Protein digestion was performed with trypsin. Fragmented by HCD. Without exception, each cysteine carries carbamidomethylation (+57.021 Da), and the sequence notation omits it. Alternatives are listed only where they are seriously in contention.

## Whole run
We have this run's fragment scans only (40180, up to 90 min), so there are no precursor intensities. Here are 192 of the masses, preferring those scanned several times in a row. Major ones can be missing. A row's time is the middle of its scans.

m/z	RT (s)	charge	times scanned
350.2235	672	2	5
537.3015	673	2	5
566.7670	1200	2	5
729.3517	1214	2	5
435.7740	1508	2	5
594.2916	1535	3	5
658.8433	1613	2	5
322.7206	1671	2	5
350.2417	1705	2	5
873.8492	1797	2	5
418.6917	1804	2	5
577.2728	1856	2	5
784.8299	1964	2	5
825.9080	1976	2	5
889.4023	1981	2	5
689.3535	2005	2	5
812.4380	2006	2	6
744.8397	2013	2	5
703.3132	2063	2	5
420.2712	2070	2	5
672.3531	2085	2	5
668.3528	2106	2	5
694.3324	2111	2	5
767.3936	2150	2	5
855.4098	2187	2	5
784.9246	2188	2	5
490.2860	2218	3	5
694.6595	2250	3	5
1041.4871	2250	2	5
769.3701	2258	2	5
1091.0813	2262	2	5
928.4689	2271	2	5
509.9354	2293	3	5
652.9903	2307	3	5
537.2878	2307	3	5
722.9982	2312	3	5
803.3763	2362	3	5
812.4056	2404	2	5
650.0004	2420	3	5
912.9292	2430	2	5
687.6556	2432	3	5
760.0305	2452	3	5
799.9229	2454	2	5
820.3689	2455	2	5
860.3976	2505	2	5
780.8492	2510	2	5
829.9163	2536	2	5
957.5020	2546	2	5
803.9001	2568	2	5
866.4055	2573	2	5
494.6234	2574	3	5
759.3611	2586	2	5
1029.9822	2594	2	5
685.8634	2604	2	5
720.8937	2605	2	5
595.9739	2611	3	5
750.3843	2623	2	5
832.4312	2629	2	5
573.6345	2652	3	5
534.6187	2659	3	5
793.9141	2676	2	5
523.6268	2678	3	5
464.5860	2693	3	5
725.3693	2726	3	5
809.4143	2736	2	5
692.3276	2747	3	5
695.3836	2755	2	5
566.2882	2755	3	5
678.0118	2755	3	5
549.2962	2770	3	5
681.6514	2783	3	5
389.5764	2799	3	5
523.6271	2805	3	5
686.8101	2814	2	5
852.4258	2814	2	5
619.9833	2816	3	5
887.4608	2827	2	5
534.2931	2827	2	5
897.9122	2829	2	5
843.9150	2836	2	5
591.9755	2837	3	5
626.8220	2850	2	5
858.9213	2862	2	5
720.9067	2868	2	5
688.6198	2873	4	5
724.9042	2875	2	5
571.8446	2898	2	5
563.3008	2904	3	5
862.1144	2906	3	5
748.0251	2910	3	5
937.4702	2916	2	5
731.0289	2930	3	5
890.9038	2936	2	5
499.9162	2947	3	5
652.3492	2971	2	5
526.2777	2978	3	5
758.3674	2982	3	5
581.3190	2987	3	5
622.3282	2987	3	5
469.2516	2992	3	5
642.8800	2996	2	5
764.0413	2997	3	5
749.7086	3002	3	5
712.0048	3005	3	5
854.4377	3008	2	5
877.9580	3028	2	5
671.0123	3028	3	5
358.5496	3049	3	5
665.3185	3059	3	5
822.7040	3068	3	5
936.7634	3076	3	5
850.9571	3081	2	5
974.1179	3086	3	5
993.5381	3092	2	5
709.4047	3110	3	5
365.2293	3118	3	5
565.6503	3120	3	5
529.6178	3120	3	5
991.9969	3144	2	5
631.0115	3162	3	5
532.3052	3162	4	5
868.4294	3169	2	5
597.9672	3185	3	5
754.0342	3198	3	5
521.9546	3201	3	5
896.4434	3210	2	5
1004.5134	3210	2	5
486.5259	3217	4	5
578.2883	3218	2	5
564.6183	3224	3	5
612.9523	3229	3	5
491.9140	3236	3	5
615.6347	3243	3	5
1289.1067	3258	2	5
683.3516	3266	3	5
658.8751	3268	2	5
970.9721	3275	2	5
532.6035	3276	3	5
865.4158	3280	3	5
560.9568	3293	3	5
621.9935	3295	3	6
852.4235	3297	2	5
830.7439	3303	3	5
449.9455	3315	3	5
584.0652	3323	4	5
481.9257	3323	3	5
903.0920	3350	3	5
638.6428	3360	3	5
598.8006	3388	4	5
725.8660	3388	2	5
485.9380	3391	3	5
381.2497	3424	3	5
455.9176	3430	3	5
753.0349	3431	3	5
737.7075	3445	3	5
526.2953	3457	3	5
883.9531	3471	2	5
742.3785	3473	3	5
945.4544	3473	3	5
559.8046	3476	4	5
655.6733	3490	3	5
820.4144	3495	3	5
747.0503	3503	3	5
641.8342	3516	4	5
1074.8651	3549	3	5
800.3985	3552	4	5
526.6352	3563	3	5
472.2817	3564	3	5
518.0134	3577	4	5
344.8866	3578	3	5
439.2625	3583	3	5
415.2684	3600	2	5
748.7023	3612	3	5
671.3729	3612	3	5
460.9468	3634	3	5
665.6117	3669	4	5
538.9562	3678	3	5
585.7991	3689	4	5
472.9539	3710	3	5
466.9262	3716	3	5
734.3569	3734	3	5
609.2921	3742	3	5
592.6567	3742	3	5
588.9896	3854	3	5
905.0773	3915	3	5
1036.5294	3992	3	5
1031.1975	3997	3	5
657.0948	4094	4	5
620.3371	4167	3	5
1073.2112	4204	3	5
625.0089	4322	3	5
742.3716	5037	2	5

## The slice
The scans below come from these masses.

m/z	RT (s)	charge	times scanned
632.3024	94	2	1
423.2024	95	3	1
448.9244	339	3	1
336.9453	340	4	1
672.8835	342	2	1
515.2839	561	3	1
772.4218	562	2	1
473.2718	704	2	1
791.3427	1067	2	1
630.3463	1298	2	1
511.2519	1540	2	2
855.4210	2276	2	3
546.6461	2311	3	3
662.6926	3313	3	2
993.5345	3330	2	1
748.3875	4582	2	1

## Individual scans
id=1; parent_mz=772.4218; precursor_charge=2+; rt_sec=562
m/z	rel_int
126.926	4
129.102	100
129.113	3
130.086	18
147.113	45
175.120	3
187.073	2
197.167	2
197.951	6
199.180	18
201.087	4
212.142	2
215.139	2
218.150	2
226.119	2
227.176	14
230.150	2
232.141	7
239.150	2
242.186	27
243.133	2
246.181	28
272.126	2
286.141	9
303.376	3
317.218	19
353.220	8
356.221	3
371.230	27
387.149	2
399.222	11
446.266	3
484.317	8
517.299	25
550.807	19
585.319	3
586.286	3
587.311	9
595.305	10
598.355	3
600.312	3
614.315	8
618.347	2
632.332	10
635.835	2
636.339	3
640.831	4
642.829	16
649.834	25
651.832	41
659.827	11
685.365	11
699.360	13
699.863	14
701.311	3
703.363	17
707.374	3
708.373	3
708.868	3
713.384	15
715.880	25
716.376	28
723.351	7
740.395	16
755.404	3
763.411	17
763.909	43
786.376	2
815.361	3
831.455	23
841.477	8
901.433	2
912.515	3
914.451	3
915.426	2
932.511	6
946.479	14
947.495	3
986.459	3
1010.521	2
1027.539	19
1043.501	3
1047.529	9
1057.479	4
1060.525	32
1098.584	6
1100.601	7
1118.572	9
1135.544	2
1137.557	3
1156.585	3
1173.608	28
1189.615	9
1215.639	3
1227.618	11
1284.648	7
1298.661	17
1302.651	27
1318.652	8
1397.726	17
Proposed sequence: LKELNDKADAEAVK
Chance of being right: 99%
Peak assignments: 147.11 -> y1, 246.18 -> y2, 317.22 -> y3, 446.27 -> y4, 517.30 -> y5, 632.33 -> y6, 703.36 -> y7, 831.46 -> y8, 946.48 -> y9, 1060.53 -> y10, 1173.61 -> y11, 587.31 -> y11++, 1302.65 -> y12, 651.83 -> y12++, 715.88 -> y13++, 242.19 -> b2, 371.23 -> b3, 484.32 -> b4, 598.36 -> b5, 713.38 -> b6, 841.48 -> b7, 912.52 -> b8, 1027.54 -> b9, 1098.58 -> b10, 1227.62 -> b11, 614.32 -> b11++, 1298.66 -> b12, 649.83 -> b12++, 1397.73 -> b13, 699.36 -> b13++, 129.10 -> y1-H2O, 130.09 -> y1-NH3, 1043.50 -> y10-NH3, 1156.59 -> y11-NH3, 1284.65 -> y12-H2O, 642.83 -> y12-H2O++, 707.37 -> y13-NH3++, 353.22 -> b3-H2O, 1010.52 -> b9-NH3, 640.83 -> b12-H2O++, 763.41 -> p-H2O++, 763.91 -> p-NH3++, 187.07 -> internal AD, 201.09 -> internal AE, 215.14 -> internal EL-CO, 243.13 -> internal EL, 272.13 -> internal AEA, 387.15 -> internal ADAE, 699.86 -> b13++ M+1, 716.38 -> y13++ M+1
Further peaks fit a co-eluting peptide: LLEAADEGKKDEVK [z=2] - 227.18 -> b2, 356.22 -> b3, 618.35 -> y5, 932.51 -> y8, 1047.53 -> y9, 1118.57 -> y10, 1318.65 -> y12

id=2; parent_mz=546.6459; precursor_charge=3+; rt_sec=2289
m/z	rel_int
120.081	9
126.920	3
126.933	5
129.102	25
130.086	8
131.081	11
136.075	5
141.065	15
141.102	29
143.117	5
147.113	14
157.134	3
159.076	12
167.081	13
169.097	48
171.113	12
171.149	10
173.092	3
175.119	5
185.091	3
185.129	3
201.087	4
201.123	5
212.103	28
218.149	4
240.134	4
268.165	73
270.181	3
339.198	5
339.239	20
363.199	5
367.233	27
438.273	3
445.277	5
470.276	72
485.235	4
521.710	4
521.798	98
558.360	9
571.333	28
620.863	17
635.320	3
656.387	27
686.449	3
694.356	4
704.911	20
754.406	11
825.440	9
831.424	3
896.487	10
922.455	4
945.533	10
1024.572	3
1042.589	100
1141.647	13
Proposed sequence: unassigned

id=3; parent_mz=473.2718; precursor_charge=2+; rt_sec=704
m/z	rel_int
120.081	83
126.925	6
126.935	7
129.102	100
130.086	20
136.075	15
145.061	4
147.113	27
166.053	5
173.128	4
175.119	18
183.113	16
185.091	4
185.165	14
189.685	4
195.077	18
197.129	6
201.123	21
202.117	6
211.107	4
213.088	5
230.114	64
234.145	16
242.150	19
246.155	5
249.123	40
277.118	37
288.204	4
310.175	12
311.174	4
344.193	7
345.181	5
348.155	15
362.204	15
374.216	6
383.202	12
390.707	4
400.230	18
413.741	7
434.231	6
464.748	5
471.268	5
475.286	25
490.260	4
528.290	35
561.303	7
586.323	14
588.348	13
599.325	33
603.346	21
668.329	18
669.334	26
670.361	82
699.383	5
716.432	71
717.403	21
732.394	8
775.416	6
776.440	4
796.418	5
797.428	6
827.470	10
Proposed sequence: TQLQLQSK
Chance of being right: 98%
Peak assignments: 147.11 -> y1, 234.15 -> y2, 362.20 -> y3, 475.29 -> y4, 603.35 -> y5, 716.43 -> y6, 230.11 -> b2, 129.10 -> y1-H2O, 130.09 -> y1-NH3, 344.19 -> y3-H2O, 345.18 -> y3-NH3, 586.32 -> y5-NH3, 827.47 -> y7-NH3, 413.74 -> y7-H2O++, 213.09 -> b2-NH3, 202.12 -> a2

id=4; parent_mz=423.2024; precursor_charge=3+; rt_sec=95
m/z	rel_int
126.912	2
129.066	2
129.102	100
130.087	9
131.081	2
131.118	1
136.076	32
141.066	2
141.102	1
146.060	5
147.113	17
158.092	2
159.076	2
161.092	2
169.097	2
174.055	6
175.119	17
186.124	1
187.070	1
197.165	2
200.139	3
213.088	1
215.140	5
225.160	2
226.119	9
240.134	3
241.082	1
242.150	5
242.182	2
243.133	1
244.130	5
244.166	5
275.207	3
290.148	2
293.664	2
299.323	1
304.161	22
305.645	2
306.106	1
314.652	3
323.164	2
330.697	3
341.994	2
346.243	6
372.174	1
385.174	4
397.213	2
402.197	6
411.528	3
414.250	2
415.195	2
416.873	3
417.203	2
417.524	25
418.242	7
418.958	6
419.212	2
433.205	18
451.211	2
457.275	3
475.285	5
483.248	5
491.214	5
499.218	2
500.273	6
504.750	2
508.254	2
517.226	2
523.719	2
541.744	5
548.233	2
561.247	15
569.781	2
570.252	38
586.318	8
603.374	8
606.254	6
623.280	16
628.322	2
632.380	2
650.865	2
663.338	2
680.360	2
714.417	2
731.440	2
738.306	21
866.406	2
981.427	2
Proposed sequence: KGTDKDW[Trp->Kynurenin]EER
Chance of being right: 90%
Peak assignments: 175.12 -> y1, 304.16 -> y2, 433.21 -> y3, 623.28 -> y4, 738.31 -> y5, 866.41 -> y6, 981.43 -> y7, 491.21 -> y7++, 541.74 -> y8++, 570.25 -> y9++, 186.12 -> b2, 402.20 -> b4, 323.16 -> b6++, 158.09 -> y1-NH3, 415.20 -> y3-H2O, 606.25 -> y4-NH3, 561.25 -> y9-H2O++, 169.10 -> b2-NH3, 385.17 -> b4-NH3, 314.65 -> b6-NH3++, 417.20 -> p-H2O+++, 417.52 -> p-NH3+++

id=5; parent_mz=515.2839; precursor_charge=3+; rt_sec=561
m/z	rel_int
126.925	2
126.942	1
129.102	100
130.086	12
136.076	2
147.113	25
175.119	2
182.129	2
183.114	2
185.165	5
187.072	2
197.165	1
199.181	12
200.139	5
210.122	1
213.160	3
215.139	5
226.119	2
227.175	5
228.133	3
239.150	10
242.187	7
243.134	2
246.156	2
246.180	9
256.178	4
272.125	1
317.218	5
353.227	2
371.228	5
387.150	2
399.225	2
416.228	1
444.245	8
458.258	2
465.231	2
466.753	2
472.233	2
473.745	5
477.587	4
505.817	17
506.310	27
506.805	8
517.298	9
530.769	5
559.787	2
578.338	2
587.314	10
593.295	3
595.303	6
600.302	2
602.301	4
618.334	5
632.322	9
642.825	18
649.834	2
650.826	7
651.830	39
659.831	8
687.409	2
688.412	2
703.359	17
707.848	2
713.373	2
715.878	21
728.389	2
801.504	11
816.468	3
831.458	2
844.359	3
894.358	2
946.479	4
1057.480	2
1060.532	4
Same neutral mass as scan 1, in a different charge state and at about the same time. The peaks in common include scan 1's y6, y7, y8, y9, y10, y11++, y12++ and y13++.
Proposed sequence: LKELNDKADAEAVK
Chance of being right: 99%
Peak assignments: 147.11 -> y1, 246.18 -> y2, 317.22 -> y3, 517.30 -> y5, 632.32 -> y6, 703.36 -> y7, 831.46 -> y8, 416.23 -> y8++, 946.48 -> y9, 473.75 -> y9++, 1060.53 -> y10, 530.77 -> y10++, 587.31 -> y11++, 651.83 -> y12++, 715.88 -> y13++, 477.59 -> y13+++, 242.19 -> b2, 371.23 -> b3, 713.37 -> b6, 649.83 -> b12++, 129.10 -> y1-H2O, 130.09 -> y1-NH3, 465.23 -> y9-NH3++, 642.83 -> y12-H2O++, 187.07 -> internal AD, 200.14 -> internal KA, 215.14 -> internal EL-CO, 228.13 -> internal LN, 243.13 -> internal EL, 272.13 -> internal AEA, 387.15 -> internal ADAE

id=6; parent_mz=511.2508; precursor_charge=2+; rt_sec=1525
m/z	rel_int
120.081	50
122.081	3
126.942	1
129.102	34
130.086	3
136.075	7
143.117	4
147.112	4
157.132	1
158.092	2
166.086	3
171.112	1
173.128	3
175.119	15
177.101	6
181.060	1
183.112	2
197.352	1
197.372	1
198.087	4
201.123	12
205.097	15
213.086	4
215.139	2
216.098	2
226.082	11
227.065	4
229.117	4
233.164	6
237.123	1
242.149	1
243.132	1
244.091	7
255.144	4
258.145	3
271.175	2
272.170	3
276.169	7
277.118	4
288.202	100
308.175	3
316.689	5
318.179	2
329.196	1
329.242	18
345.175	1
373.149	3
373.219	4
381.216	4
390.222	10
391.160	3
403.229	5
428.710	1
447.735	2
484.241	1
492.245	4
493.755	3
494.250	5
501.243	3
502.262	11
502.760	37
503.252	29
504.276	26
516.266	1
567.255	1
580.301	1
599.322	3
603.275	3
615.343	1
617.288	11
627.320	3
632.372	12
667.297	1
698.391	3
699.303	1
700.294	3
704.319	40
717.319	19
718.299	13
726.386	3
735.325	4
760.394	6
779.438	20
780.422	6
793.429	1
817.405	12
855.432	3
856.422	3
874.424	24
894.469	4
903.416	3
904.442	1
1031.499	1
Proposed sequence: FGLSDETPR
Chance of being right: 99%
Peak assignments: 175.12 -> y1, 272.17 -> y2, 373.22 -> y3, 502.26 -> y4, 617.29 -> y5, 704.32 -> y6, 817.41 -> y7, 874.42 -> y8, 205.10 -> b2, 318.18 -> b3, 158.09 -> y1-NH3, 255.14 -> y2-NH3, 856.42 -> y8-H2O, 428.71 -> y8-H2O++, 177.10 -> a2, 258.15 -> internal GLS, 120.08 -> Imm-F

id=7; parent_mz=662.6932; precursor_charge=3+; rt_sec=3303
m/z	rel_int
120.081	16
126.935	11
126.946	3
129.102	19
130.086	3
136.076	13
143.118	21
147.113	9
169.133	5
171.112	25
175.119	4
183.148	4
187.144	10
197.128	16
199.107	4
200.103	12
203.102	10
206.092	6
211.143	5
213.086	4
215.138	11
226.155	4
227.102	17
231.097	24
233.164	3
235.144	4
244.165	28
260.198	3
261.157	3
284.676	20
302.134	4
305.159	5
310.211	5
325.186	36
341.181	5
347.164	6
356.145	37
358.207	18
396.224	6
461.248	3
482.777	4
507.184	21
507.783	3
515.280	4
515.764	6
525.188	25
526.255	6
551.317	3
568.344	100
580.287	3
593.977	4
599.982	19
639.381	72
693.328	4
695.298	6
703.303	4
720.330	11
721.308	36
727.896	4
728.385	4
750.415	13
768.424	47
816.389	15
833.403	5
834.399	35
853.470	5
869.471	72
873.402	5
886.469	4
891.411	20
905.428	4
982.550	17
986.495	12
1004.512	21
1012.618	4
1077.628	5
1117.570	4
Proposed sequence: VSPEEH[Oxidation]PVLLTEAPLNPK
Chance of being right: 50%
Alternatives: VSP[Oxidation]EEHPVLLTEAPLNPK 15%
Localization is not certain.
Peak assignments (best match): 147.11 -> y1, 244.17 -> y2, 358.21 -> y3, 568.34 -> y5, 284.68 -> y5++, 639.38 -> y6, 768.42 -> y7, 869.47 -> y8, 982.55 -> y9, 695.30 -> b6, 891.41 -> b8, 1004.51 -> b9, 129.10 -> y1-H2O, 130.09 -> y1-NH3, 226.16 -> y2-H2O, 341.18 -> y3-NH3, 551.32 -> y5-NH3, 750.42 -> y7-H2O, 482.78 -> y9-H2O++, 1077.63 -> y10-H2O, 873.40 -> b8-H2O, 986.50 -> b9-H2O, 169.13 -> internal PV-CO, 183.15 -> internal PL-CO, 187.14 -> internal LT-CO, 197.13 -> internal PV, 199.11 -> internal PE-CO, 203.10 -> internal TE-CO, 211.14 -> internal PL, 213.09 -> internal TE-H2O, 215.14 -> internal LT, 227.10 -> internal PE, 231.10 -> internal TE, 302.13 -> internal TEA, 310.21 -> internal PVL, 325.19 -> internal PLN, 356.15 -> internal PEE, 396.22 -> internal APLN

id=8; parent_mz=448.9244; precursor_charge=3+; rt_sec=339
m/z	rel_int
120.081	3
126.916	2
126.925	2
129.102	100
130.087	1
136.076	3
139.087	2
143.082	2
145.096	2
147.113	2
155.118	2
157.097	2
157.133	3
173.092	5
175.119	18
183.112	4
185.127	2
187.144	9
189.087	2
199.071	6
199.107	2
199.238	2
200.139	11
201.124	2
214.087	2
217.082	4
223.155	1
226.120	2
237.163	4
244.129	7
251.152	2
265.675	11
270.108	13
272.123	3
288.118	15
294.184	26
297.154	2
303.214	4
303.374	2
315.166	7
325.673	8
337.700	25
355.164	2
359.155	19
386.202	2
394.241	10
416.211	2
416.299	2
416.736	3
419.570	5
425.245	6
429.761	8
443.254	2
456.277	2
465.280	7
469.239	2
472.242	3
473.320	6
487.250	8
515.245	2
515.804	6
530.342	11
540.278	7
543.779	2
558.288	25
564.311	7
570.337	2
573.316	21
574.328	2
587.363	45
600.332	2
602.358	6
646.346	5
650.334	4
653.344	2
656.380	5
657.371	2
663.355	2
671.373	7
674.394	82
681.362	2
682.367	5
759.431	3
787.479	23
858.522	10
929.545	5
Proposed sequence: AKDTAALSGGGLKR
Chance of being right: 99%
Peak assignments: 175.12 -> y1, 303.21 -> y2, 416.30 -> y3, 473.32 -> y4, 237.16 -> y4++, 530.34 -> y5, 265.68 -> y5++, 587.36 -> y6, 294.18 -> y6++, 674.39 -> y7, 337.70 -> y7++, 787.48 -> y8, 394.24 -> y8++, 858.52 -> y9, 429.76 -> y9++, 929.55 -> y10, 465.28 -> y10++, 515.80 -> y11++, 573.32 -> y12++, 425.25 -> y13+++, 200.14 -> b2, 315.17 -> b3, 416.21 -> b4, 487.25 -> b5, 244.13 -> b5++, 558.29 -> b6, 671.37 -> b7, 570.34 -> y6-NH3, 656.38 -> y7-H2O, 657.37 -> y7-NH3, 456.28 -> y10-H2O++, 564.31 -> y12-H2O++, 183.11 -> b2-NH3, 297.15 -> b3-H2O, 469.24 -> b5-H2O, 540.28 -> b6-H2O, 443.25 -> p-NH3+++, 143.08 -> internal AA, 145.10 -> internal TA-CO, 157.13 -> internal AL-CO, 173.09 -> internal TA, 185.13 -> internal AL, 189.09 -> internal DT-CO, 199.07 -> internal DT-H2O, 201.12 -> internal LS, 217.08 -> internal DT, 270.11 -> internal DTA-H2O, 288.12 -> internal DTA, 359.16 -> internal DTAA

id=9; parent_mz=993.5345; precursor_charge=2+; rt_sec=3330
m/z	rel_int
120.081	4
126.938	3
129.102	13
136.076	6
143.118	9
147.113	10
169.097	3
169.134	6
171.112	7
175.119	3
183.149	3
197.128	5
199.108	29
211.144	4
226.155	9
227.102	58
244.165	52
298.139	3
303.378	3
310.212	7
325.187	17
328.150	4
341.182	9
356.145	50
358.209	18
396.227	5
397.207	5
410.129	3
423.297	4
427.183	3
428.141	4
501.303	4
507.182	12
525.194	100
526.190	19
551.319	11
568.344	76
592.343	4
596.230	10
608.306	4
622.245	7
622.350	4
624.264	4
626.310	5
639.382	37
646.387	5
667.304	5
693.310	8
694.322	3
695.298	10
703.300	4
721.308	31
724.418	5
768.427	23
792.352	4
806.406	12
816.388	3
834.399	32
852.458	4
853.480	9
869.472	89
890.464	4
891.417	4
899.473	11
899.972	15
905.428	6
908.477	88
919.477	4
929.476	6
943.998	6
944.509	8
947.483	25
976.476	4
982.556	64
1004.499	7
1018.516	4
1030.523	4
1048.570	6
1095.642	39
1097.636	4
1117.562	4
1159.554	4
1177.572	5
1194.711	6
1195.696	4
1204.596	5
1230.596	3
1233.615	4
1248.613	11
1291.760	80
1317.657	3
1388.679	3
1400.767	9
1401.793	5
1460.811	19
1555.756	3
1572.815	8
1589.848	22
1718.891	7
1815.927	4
Proposed sequence: VSPEEH[Oxidation]PVLLTEAPLNPK
Chance of being right: 55%
Alternatives: VSP[Oxidation]EEHPVLLTEAPLNPK 20%
Localization is not certain.
Peak assignments (best match): 147.11 -> y1, 244.17 -> y2, 358.21 -> y3, 568.34 -> y5, 639.38 -> y6, 768.43 -> y7, 869.47 -> y8, 982.56 -> y9, 1095.64 -> y10, 1194.71 -> y11, 1291.76 -> y12, 646.39 -> y12++, 944.00 -> y17++, 695.30 -> b6, 792.35 -> b7, 891.42 -> b8, 1004.50 -> b9, 129.10 -> y1-H2O, 226.16 -> y2-H2O, 341.18 -> y3-NH3, 551.32 -> y5-NH3, 622.35 -> y6-NH3, 169.10 -> b2-H2O, 667.30 -> a6, 298.14 -> internal EAP, 310.21 -> internal PVL, 325.19 -> internal PLN, 356.15 -> internal PEE, 396.23 -> internal APLN, 423.30 -> internal PVLL

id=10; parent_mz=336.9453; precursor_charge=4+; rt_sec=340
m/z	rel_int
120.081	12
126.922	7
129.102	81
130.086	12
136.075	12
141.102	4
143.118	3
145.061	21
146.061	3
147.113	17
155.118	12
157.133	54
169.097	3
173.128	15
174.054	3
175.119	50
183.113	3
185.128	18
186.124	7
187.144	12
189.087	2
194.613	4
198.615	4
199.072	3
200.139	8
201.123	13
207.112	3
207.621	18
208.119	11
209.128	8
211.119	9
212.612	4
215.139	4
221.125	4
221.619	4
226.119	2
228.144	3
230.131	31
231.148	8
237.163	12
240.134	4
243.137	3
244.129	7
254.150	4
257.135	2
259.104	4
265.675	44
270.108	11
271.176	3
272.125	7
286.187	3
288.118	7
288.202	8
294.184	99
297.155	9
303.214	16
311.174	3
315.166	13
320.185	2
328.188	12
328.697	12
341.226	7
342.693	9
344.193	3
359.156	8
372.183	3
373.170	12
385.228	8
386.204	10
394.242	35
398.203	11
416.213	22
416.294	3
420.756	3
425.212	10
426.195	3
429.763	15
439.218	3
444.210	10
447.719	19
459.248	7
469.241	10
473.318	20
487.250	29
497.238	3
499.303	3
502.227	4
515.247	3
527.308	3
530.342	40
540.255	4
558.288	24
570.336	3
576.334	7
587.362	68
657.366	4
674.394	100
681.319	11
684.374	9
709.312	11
Same neutral mass as scan 8, at another charge and at about the same time. Shared peaks include that scan's y4++, y5, y5++, y6, y6++, y7, y8++ and y9++.
Proposed sequence: AKDTAALSGGGLKR
Chance of being right: 99%
Peak assignments: 175.12 -> y1, 303.21 -> y2, 416.29 -> y3, 473.32 -> y4, 237.16 -> y4++, 530.34 -> y5, 265.68 -> y5++, 587.36 -> y6, 294.18 -> y6++, 674.39 -> y7, 394.24 -> y8++, 429.76 -> y9++, 200.14 -> b2, 315.17 -> b3, 416.21 -> b4, 487.25 -> b5, 244.13 -> b5++, 558.29 -> b6, 286.19 -> y2-NH3, 570.34 -> y6-NH3, 657.37 -> y7-NH3, 328.70 -> y7-H2O++, 420.76 -> y9-H2O++, 183.11 -> b2-NH3, 297.16 -> b3-H2O, 398.20 -> b4-H2O, 469.24 -> b5-H2O, 145.06 -> internal SG, 157.13 -> internal AL-CO, 173.13 -> internal LS-CO, 185.13 -> internal AL, 201.12 -> internal LS, 259.10 -> internal SGGG, 270.11 -> internal DTA-H2O, 288.12 -> internal DTA, 359.16 -> internal DTAA

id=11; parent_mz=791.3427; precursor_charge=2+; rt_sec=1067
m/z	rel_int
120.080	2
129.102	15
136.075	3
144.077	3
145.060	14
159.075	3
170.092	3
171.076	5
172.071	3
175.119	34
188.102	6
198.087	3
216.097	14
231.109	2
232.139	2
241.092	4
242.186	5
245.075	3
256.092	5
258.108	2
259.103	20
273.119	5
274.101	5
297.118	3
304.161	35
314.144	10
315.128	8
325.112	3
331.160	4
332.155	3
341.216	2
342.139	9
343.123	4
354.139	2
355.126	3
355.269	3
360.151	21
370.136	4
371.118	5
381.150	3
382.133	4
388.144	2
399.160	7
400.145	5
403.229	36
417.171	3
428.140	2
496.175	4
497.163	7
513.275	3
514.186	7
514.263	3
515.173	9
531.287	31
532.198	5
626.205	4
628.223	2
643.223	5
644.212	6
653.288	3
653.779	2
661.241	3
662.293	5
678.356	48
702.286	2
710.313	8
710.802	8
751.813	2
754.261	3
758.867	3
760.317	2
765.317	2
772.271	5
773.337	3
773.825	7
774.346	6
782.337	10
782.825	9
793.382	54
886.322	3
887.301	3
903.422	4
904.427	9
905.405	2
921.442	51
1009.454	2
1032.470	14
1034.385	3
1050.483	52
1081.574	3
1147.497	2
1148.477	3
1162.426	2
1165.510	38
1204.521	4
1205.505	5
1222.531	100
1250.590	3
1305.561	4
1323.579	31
Proposed sequence: SGNTGDEQDFQVER
Chance of being right: 99%
Peak assignments: 175.12 -> y1, 304.16 -> y2, 403.23 -> y3, 531.29 -> y4, 678.36 -> y5, 793.38 -> y6, 921.44 -> y7, 1050.48 -> y8, 1165.51 -> y9, 1222.53 -> y10, 1323.58 -> y11, 662.29 -> y11++, 145.06 -> b2, 259.10 -> b3, 360.15 -> b4, 417.17 -> b5, 532.20 -> b6, 661.24 -> b7, 513.28 -> y4-H2O, 514.26 -> y4-NH3, 903.42 -> y7-H2O, 1032.47 -> y8-H2O, 1147.50 -> y9-H2O, 1148.48 -> y9-NH3, 1204.52 -> y10-H2O, 1205.51 -> y10-NH3, 1305.56 -> y11-H2O, 653.29 -> y11-H2O++, 653.78 -> y11-NH3++, 710.31 -> y12-H2O++, 710.80 -> y12-NH3++, 241.09 -> b3-H2O, 342.14 -> b4-H2O, 343.12 -> b4-NH3, 399.16 -> b5-H2O, 400.15 -> b5-NH3, 514.19 -> b6-H2O, 515.17 -> b6-NH3, 644.21 -> b7-NH3, 772.27 -> b8-NH3, 886.32 -> b9-H2O, 887.30 -> b9-NH3, 1162.43 -> b11-NH3, 231.11 -> a3, 332.16 -> a4, 782.34 -> p-H2O++, 782.83 -> p-NH3++, 144.08 -> internal GN-CO, 159.08 -> internal TG, 172.07 -> internal GN, 188.10 -> internal NT-CO, 198.09 -> internal NT-H2O, 216.10 -> internal NT, 245.08 -> internal DE, 256.09 -> internal TGD-H2O, 258.11 -> internal EQ, 273.12 -> internal GNT, 274.10 -> internal TGD, 388.14 -> internal NTGD, 120.08 -> Imm-F

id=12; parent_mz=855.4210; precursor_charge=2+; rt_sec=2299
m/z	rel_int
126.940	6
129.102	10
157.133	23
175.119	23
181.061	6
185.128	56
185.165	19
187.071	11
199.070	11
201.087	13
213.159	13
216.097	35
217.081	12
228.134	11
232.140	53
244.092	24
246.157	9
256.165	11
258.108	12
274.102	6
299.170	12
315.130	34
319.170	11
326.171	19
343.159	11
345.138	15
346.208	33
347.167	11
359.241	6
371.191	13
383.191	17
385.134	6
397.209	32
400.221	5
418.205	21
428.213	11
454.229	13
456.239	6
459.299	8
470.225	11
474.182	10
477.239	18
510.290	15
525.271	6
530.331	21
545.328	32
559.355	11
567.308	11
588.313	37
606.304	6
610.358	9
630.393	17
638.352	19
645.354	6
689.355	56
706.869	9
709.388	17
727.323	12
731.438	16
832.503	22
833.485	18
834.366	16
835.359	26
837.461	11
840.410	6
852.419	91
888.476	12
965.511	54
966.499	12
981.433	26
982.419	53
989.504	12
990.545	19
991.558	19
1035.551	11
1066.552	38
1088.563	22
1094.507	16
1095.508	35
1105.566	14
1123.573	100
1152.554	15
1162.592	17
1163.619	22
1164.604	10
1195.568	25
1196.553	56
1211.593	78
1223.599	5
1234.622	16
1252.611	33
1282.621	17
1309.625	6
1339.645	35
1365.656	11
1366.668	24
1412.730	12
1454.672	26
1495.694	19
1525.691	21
Proposed sequence: IAADSEGTLYTGLADGR
Chance of being right: 99%
Peak assignments: 175.12 -> y1, 232.14 -> y2, 347.17 -> y3, 418.21 -> y4, 588.31 -> y6, 689.36 -> y7, 852.42 -> y8, 965.51 -> y9, 1066.55 -> y10, 1123.57 -> y11, 1252.61 -> y12, 1339.65 -> y13, 1454.67 -> y14, 185.13 -> b2, 256.17 -> b3, 371.19 -> b4, 525.27 -> y10-NH3++, 1105.57 -> y11-H2O, 727.32 -> b8-H2O, 840.41 -> b9-H2O, 157.13 -> a2, 244.09 -> internal ADG, 258.11 -> internal AAD, 274.10 -> internal ADS, 345.14 -> internal AADS

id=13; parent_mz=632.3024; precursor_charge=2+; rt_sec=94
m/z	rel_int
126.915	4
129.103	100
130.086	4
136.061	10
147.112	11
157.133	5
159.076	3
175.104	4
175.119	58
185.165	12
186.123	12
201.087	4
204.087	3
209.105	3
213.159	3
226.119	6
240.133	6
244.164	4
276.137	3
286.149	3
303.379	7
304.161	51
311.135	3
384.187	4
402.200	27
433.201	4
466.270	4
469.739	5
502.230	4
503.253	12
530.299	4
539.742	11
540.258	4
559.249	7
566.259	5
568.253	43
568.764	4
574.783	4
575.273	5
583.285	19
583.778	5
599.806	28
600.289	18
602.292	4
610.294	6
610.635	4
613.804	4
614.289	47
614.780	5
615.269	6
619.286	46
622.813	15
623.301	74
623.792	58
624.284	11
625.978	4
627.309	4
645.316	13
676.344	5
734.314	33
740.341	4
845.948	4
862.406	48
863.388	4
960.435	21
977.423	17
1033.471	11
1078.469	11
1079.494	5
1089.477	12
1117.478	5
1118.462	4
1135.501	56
Compared with scan 4, this peptide measures about 4.00 Da lighter. Recurring here: that scan's b2, b4, y1, y2 and y3. Moved by the same mass, divided by the ion's charge: that scan's y4 to 619.29, y5 to 734.31, y6 to 862.41, y7 to 977.42, y8++ to 539.74.
Proposed sequence: KGTDKDWEER
Chance of being right: 99%
Peak assignments: 175.12 -> y1, 304.16 -> y2, 433.20 -> y3, 619.29 -> y4, 734.31 -> y5, 862.41 -> y6, 977.42 -> y7, 1078.47 -> y8, 539.74 -> y8++, 1135.50 -> y9, 568.25 -> y9++, 186.12 -> b2, 402.20 -> b4, 530.30 -> b5, 645.32 -> b6, 960.44 -> b8, 1089.48 -> b9, 286.15 -> y2-H2O, 1117.48 -> y9-H2O, 1118.46 -> y9-NH3, 559.25 -> y9-H2O++, 384.19 -> b4-H2O, 627.31 -> b6-H2O, 623.30 -> p-H2O++, 623.79 -> p-NH3++, 159.08 -> internal GT

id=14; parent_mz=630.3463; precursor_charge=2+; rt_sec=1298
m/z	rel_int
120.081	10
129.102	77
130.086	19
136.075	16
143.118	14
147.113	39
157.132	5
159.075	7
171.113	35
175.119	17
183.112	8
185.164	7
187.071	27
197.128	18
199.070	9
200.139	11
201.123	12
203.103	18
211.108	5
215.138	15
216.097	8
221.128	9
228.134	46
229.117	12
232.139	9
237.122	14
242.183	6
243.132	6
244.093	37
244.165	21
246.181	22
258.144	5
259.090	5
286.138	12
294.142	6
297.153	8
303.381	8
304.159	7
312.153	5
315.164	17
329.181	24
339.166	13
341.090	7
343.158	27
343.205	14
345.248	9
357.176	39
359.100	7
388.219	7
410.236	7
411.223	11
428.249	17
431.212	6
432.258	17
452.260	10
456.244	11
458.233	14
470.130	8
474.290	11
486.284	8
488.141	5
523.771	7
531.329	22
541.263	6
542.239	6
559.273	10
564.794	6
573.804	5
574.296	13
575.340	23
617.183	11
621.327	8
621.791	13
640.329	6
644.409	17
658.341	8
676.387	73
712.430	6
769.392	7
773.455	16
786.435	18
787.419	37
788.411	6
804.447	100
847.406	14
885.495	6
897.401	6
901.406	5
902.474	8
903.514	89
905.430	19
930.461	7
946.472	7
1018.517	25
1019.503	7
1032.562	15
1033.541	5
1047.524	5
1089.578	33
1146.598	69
Proposed sequence: LGGEVQTTEVVK
Chance of being right: 99%
Peak assignments: 147.11 -> y1, 246.18 -> y2, 345.25 -> y3, 474.29 -> y4, 575.34 -> y5, 676.39 -> y6, 804.45 -> y7, 903.51 -> y8, 452.26 -> y8++, 1032.56 -> y9, 1089.58 -> y10, 1146.60 -> y11, 573.80 -> y11++, 171.11 -> b2, 228.13 -> b3, 357.18 -> b4, 456.24 -> b5, 129.10 -> y1-H2O, 130.09 -> y1-NH3, 786.44 -> y7-H2O, 787.42 -> y7-NH3, 885.50 -> y8-H2O, 564.79 -> y11-H2O++, 339.17 -> b4-H2O, 143.12 -> a2, 200.14 -> a3, 329.18 -> a4, 428.25 -> a5, 159.08 -> internal GE-CO, 187.07 -> internal GE, 201.12 -> internal EV-CO, 203.10 -> internal TT, 211.11 -> internal EV-H2O, 229.12 -> internal EV, 244.09 -> internal GGE, 286.14 -> internal GEV, 343.16 -> internal GGEV, 431.21 -> internal TTEV

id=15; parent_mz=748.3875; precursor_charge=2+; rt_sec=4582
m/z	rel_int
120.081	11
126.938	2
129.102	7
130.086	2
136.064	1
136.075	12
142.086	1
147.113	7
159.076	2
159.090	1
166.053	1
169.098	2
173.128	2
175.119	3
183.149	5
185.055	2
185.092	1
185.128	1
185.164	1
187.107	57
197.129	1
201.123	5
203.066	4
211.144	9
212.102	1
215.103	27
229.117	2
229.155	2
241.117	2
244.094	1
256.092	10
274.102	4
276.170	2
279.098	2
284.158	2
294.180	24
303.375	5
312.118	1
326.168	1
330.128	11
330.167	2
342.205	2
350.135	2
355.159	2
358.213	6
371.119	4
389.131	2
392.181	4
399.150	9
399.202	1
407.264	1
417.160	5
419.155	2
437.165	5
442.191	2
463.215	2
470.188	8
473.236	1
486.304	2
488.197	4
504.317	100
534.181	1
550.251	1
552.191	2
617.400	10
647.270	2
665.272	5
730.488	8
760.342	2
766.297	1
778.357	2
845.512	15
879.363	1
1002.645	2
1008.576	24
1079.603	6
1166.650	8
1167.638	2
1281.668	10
Proposed sequence: DVDSAYDLIPIFK
Chance of being right: 99%
Peak assignments: 147.11 -> y1, 294.18 -> y2, 407.26 -> y3, 504.32 -> y4, 617.40 -> y5, 730.49 -> y6, 845.51 -> y7, 1008.58 -> y8, 1079.60 -> y9, 1166.65 -> y10, 1281.67 -> y11, 215.10 -> b2, 330.13 -> b3, 417.16 -> b4, 488.20 -> b5, 879.36 -> b8, 129.10 -> y1-H2O, 130.09 -> y1-NH3, 276.17 -> y2-H2O, 486.30 -> y4-H2O, 312.12 -> b3-H2O, 399.15 -> b4-H2O, 470.19 -> b5-H2O, 187.11 -> a2, 159.08 -> internal SA, 183.15 -> internal IP-CO, 185.06 -> internal DS-H2O, 201.12 -> internal DL-CO, 203.07 -> internal DS, 211.14 -> internal IP, 229.12 -> internal DL, 256.09 -> internal DSA-H2O, 274.10 -> internal DSA, 279.10 -> internal YD, 350.14 -> internal AYD, 358.21 -> internal PIF, 392.18 -> internal YDL, 437.17 -> internal DSAY, 463.22 -> internal AYDL, 120.08 -> Imm-F, 136.08 -> Imm-Y

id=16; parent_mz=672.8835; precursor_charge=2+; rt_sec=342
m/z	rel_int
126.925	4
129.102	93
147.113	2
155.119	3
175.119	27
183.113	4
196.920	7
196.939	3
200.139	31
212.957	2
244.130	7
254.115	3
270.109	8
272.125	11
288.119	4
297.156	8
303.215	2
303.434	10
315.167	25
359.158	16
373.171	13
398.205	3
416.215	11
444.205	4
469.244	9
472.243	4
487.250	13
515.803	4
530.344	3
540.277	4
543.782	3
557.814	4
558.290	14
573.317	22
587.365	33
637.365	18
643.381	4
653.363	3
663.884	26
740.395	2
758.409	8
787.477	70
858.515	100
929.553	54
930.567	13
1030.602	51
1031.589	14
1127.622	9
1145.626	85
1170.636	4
The same neutral mass as scan 10, in a different charge state and at about the same time. Recurring here: that scan's b3, b4, b5, b6, y1, y2, y5 and y6.
Proposed sequence: AKDTAALSGGGLKR
Chance of being right: 99%
Peak assignments: 175.12 -> y1, 303.22 -> y2, 530.34 -> y5, 587.37 -> y6, 787.48 -> y8, 858.52 -> y9, 929.55 -> y10, 1030.60 -> y11, 515.80 -> y11++, 1145.63 -> y12, 573.32 -> y12++, 637.37 -> y13++, 200.14 -> b2, 315.17 -> b3, 416.22 -> b4, 487.25 -> b5, 558.29 -> b6, 758.41 -> b8, 1170.64 -> b13, 1127.62 -> y12-H2O, 183.11 -> b2-NH3, 297.16 -> b3-H2O, 398.21 -> b4-H2O, 469.24 -> b5-H2O, 540.28 -> b6-H2O, 653.36 -> b7-H2O, 740.40 -> b8-H2O, 663.88 -> p-H2O++, 244.13 -> internal KD, 270.11 -> internal DTA-H2O, 288.12 -> internal DTA, 359.16 -> internal DTAA

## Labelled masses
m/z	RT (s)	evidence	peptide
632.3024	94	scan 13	KGTDKDWEER
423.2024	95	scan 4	KGTDKDW[Trp->Kynurenin]EER
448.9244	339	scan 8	AKDTAALSGGGLKR
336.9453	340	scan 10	AKDTAALSGGGLKR
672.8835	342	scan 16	AKDTAALSGGGLKR
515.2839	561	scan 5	LKELNDKADAEAVK
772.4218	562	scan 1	LKELNDKADAEAVK
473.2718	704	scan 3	TQLQLQSK
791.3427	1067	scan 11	SGNTGDEQDFQVER
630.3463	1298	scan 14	LGGEVQTTEVVK
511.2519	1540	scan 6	FGLSDETPR
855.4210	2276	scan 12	IAADSEGTLYTGLADGR
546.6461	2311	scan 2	unlabelled
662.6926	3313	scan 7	VSPEEH[Oxidation]PVLLTEAPLNPK (only a guess)
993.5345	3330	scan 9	VSPEEH[Oxidation]PVLLTEAPLNPK (uncertain)
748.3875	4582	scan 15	DVDSAYDLIPIFK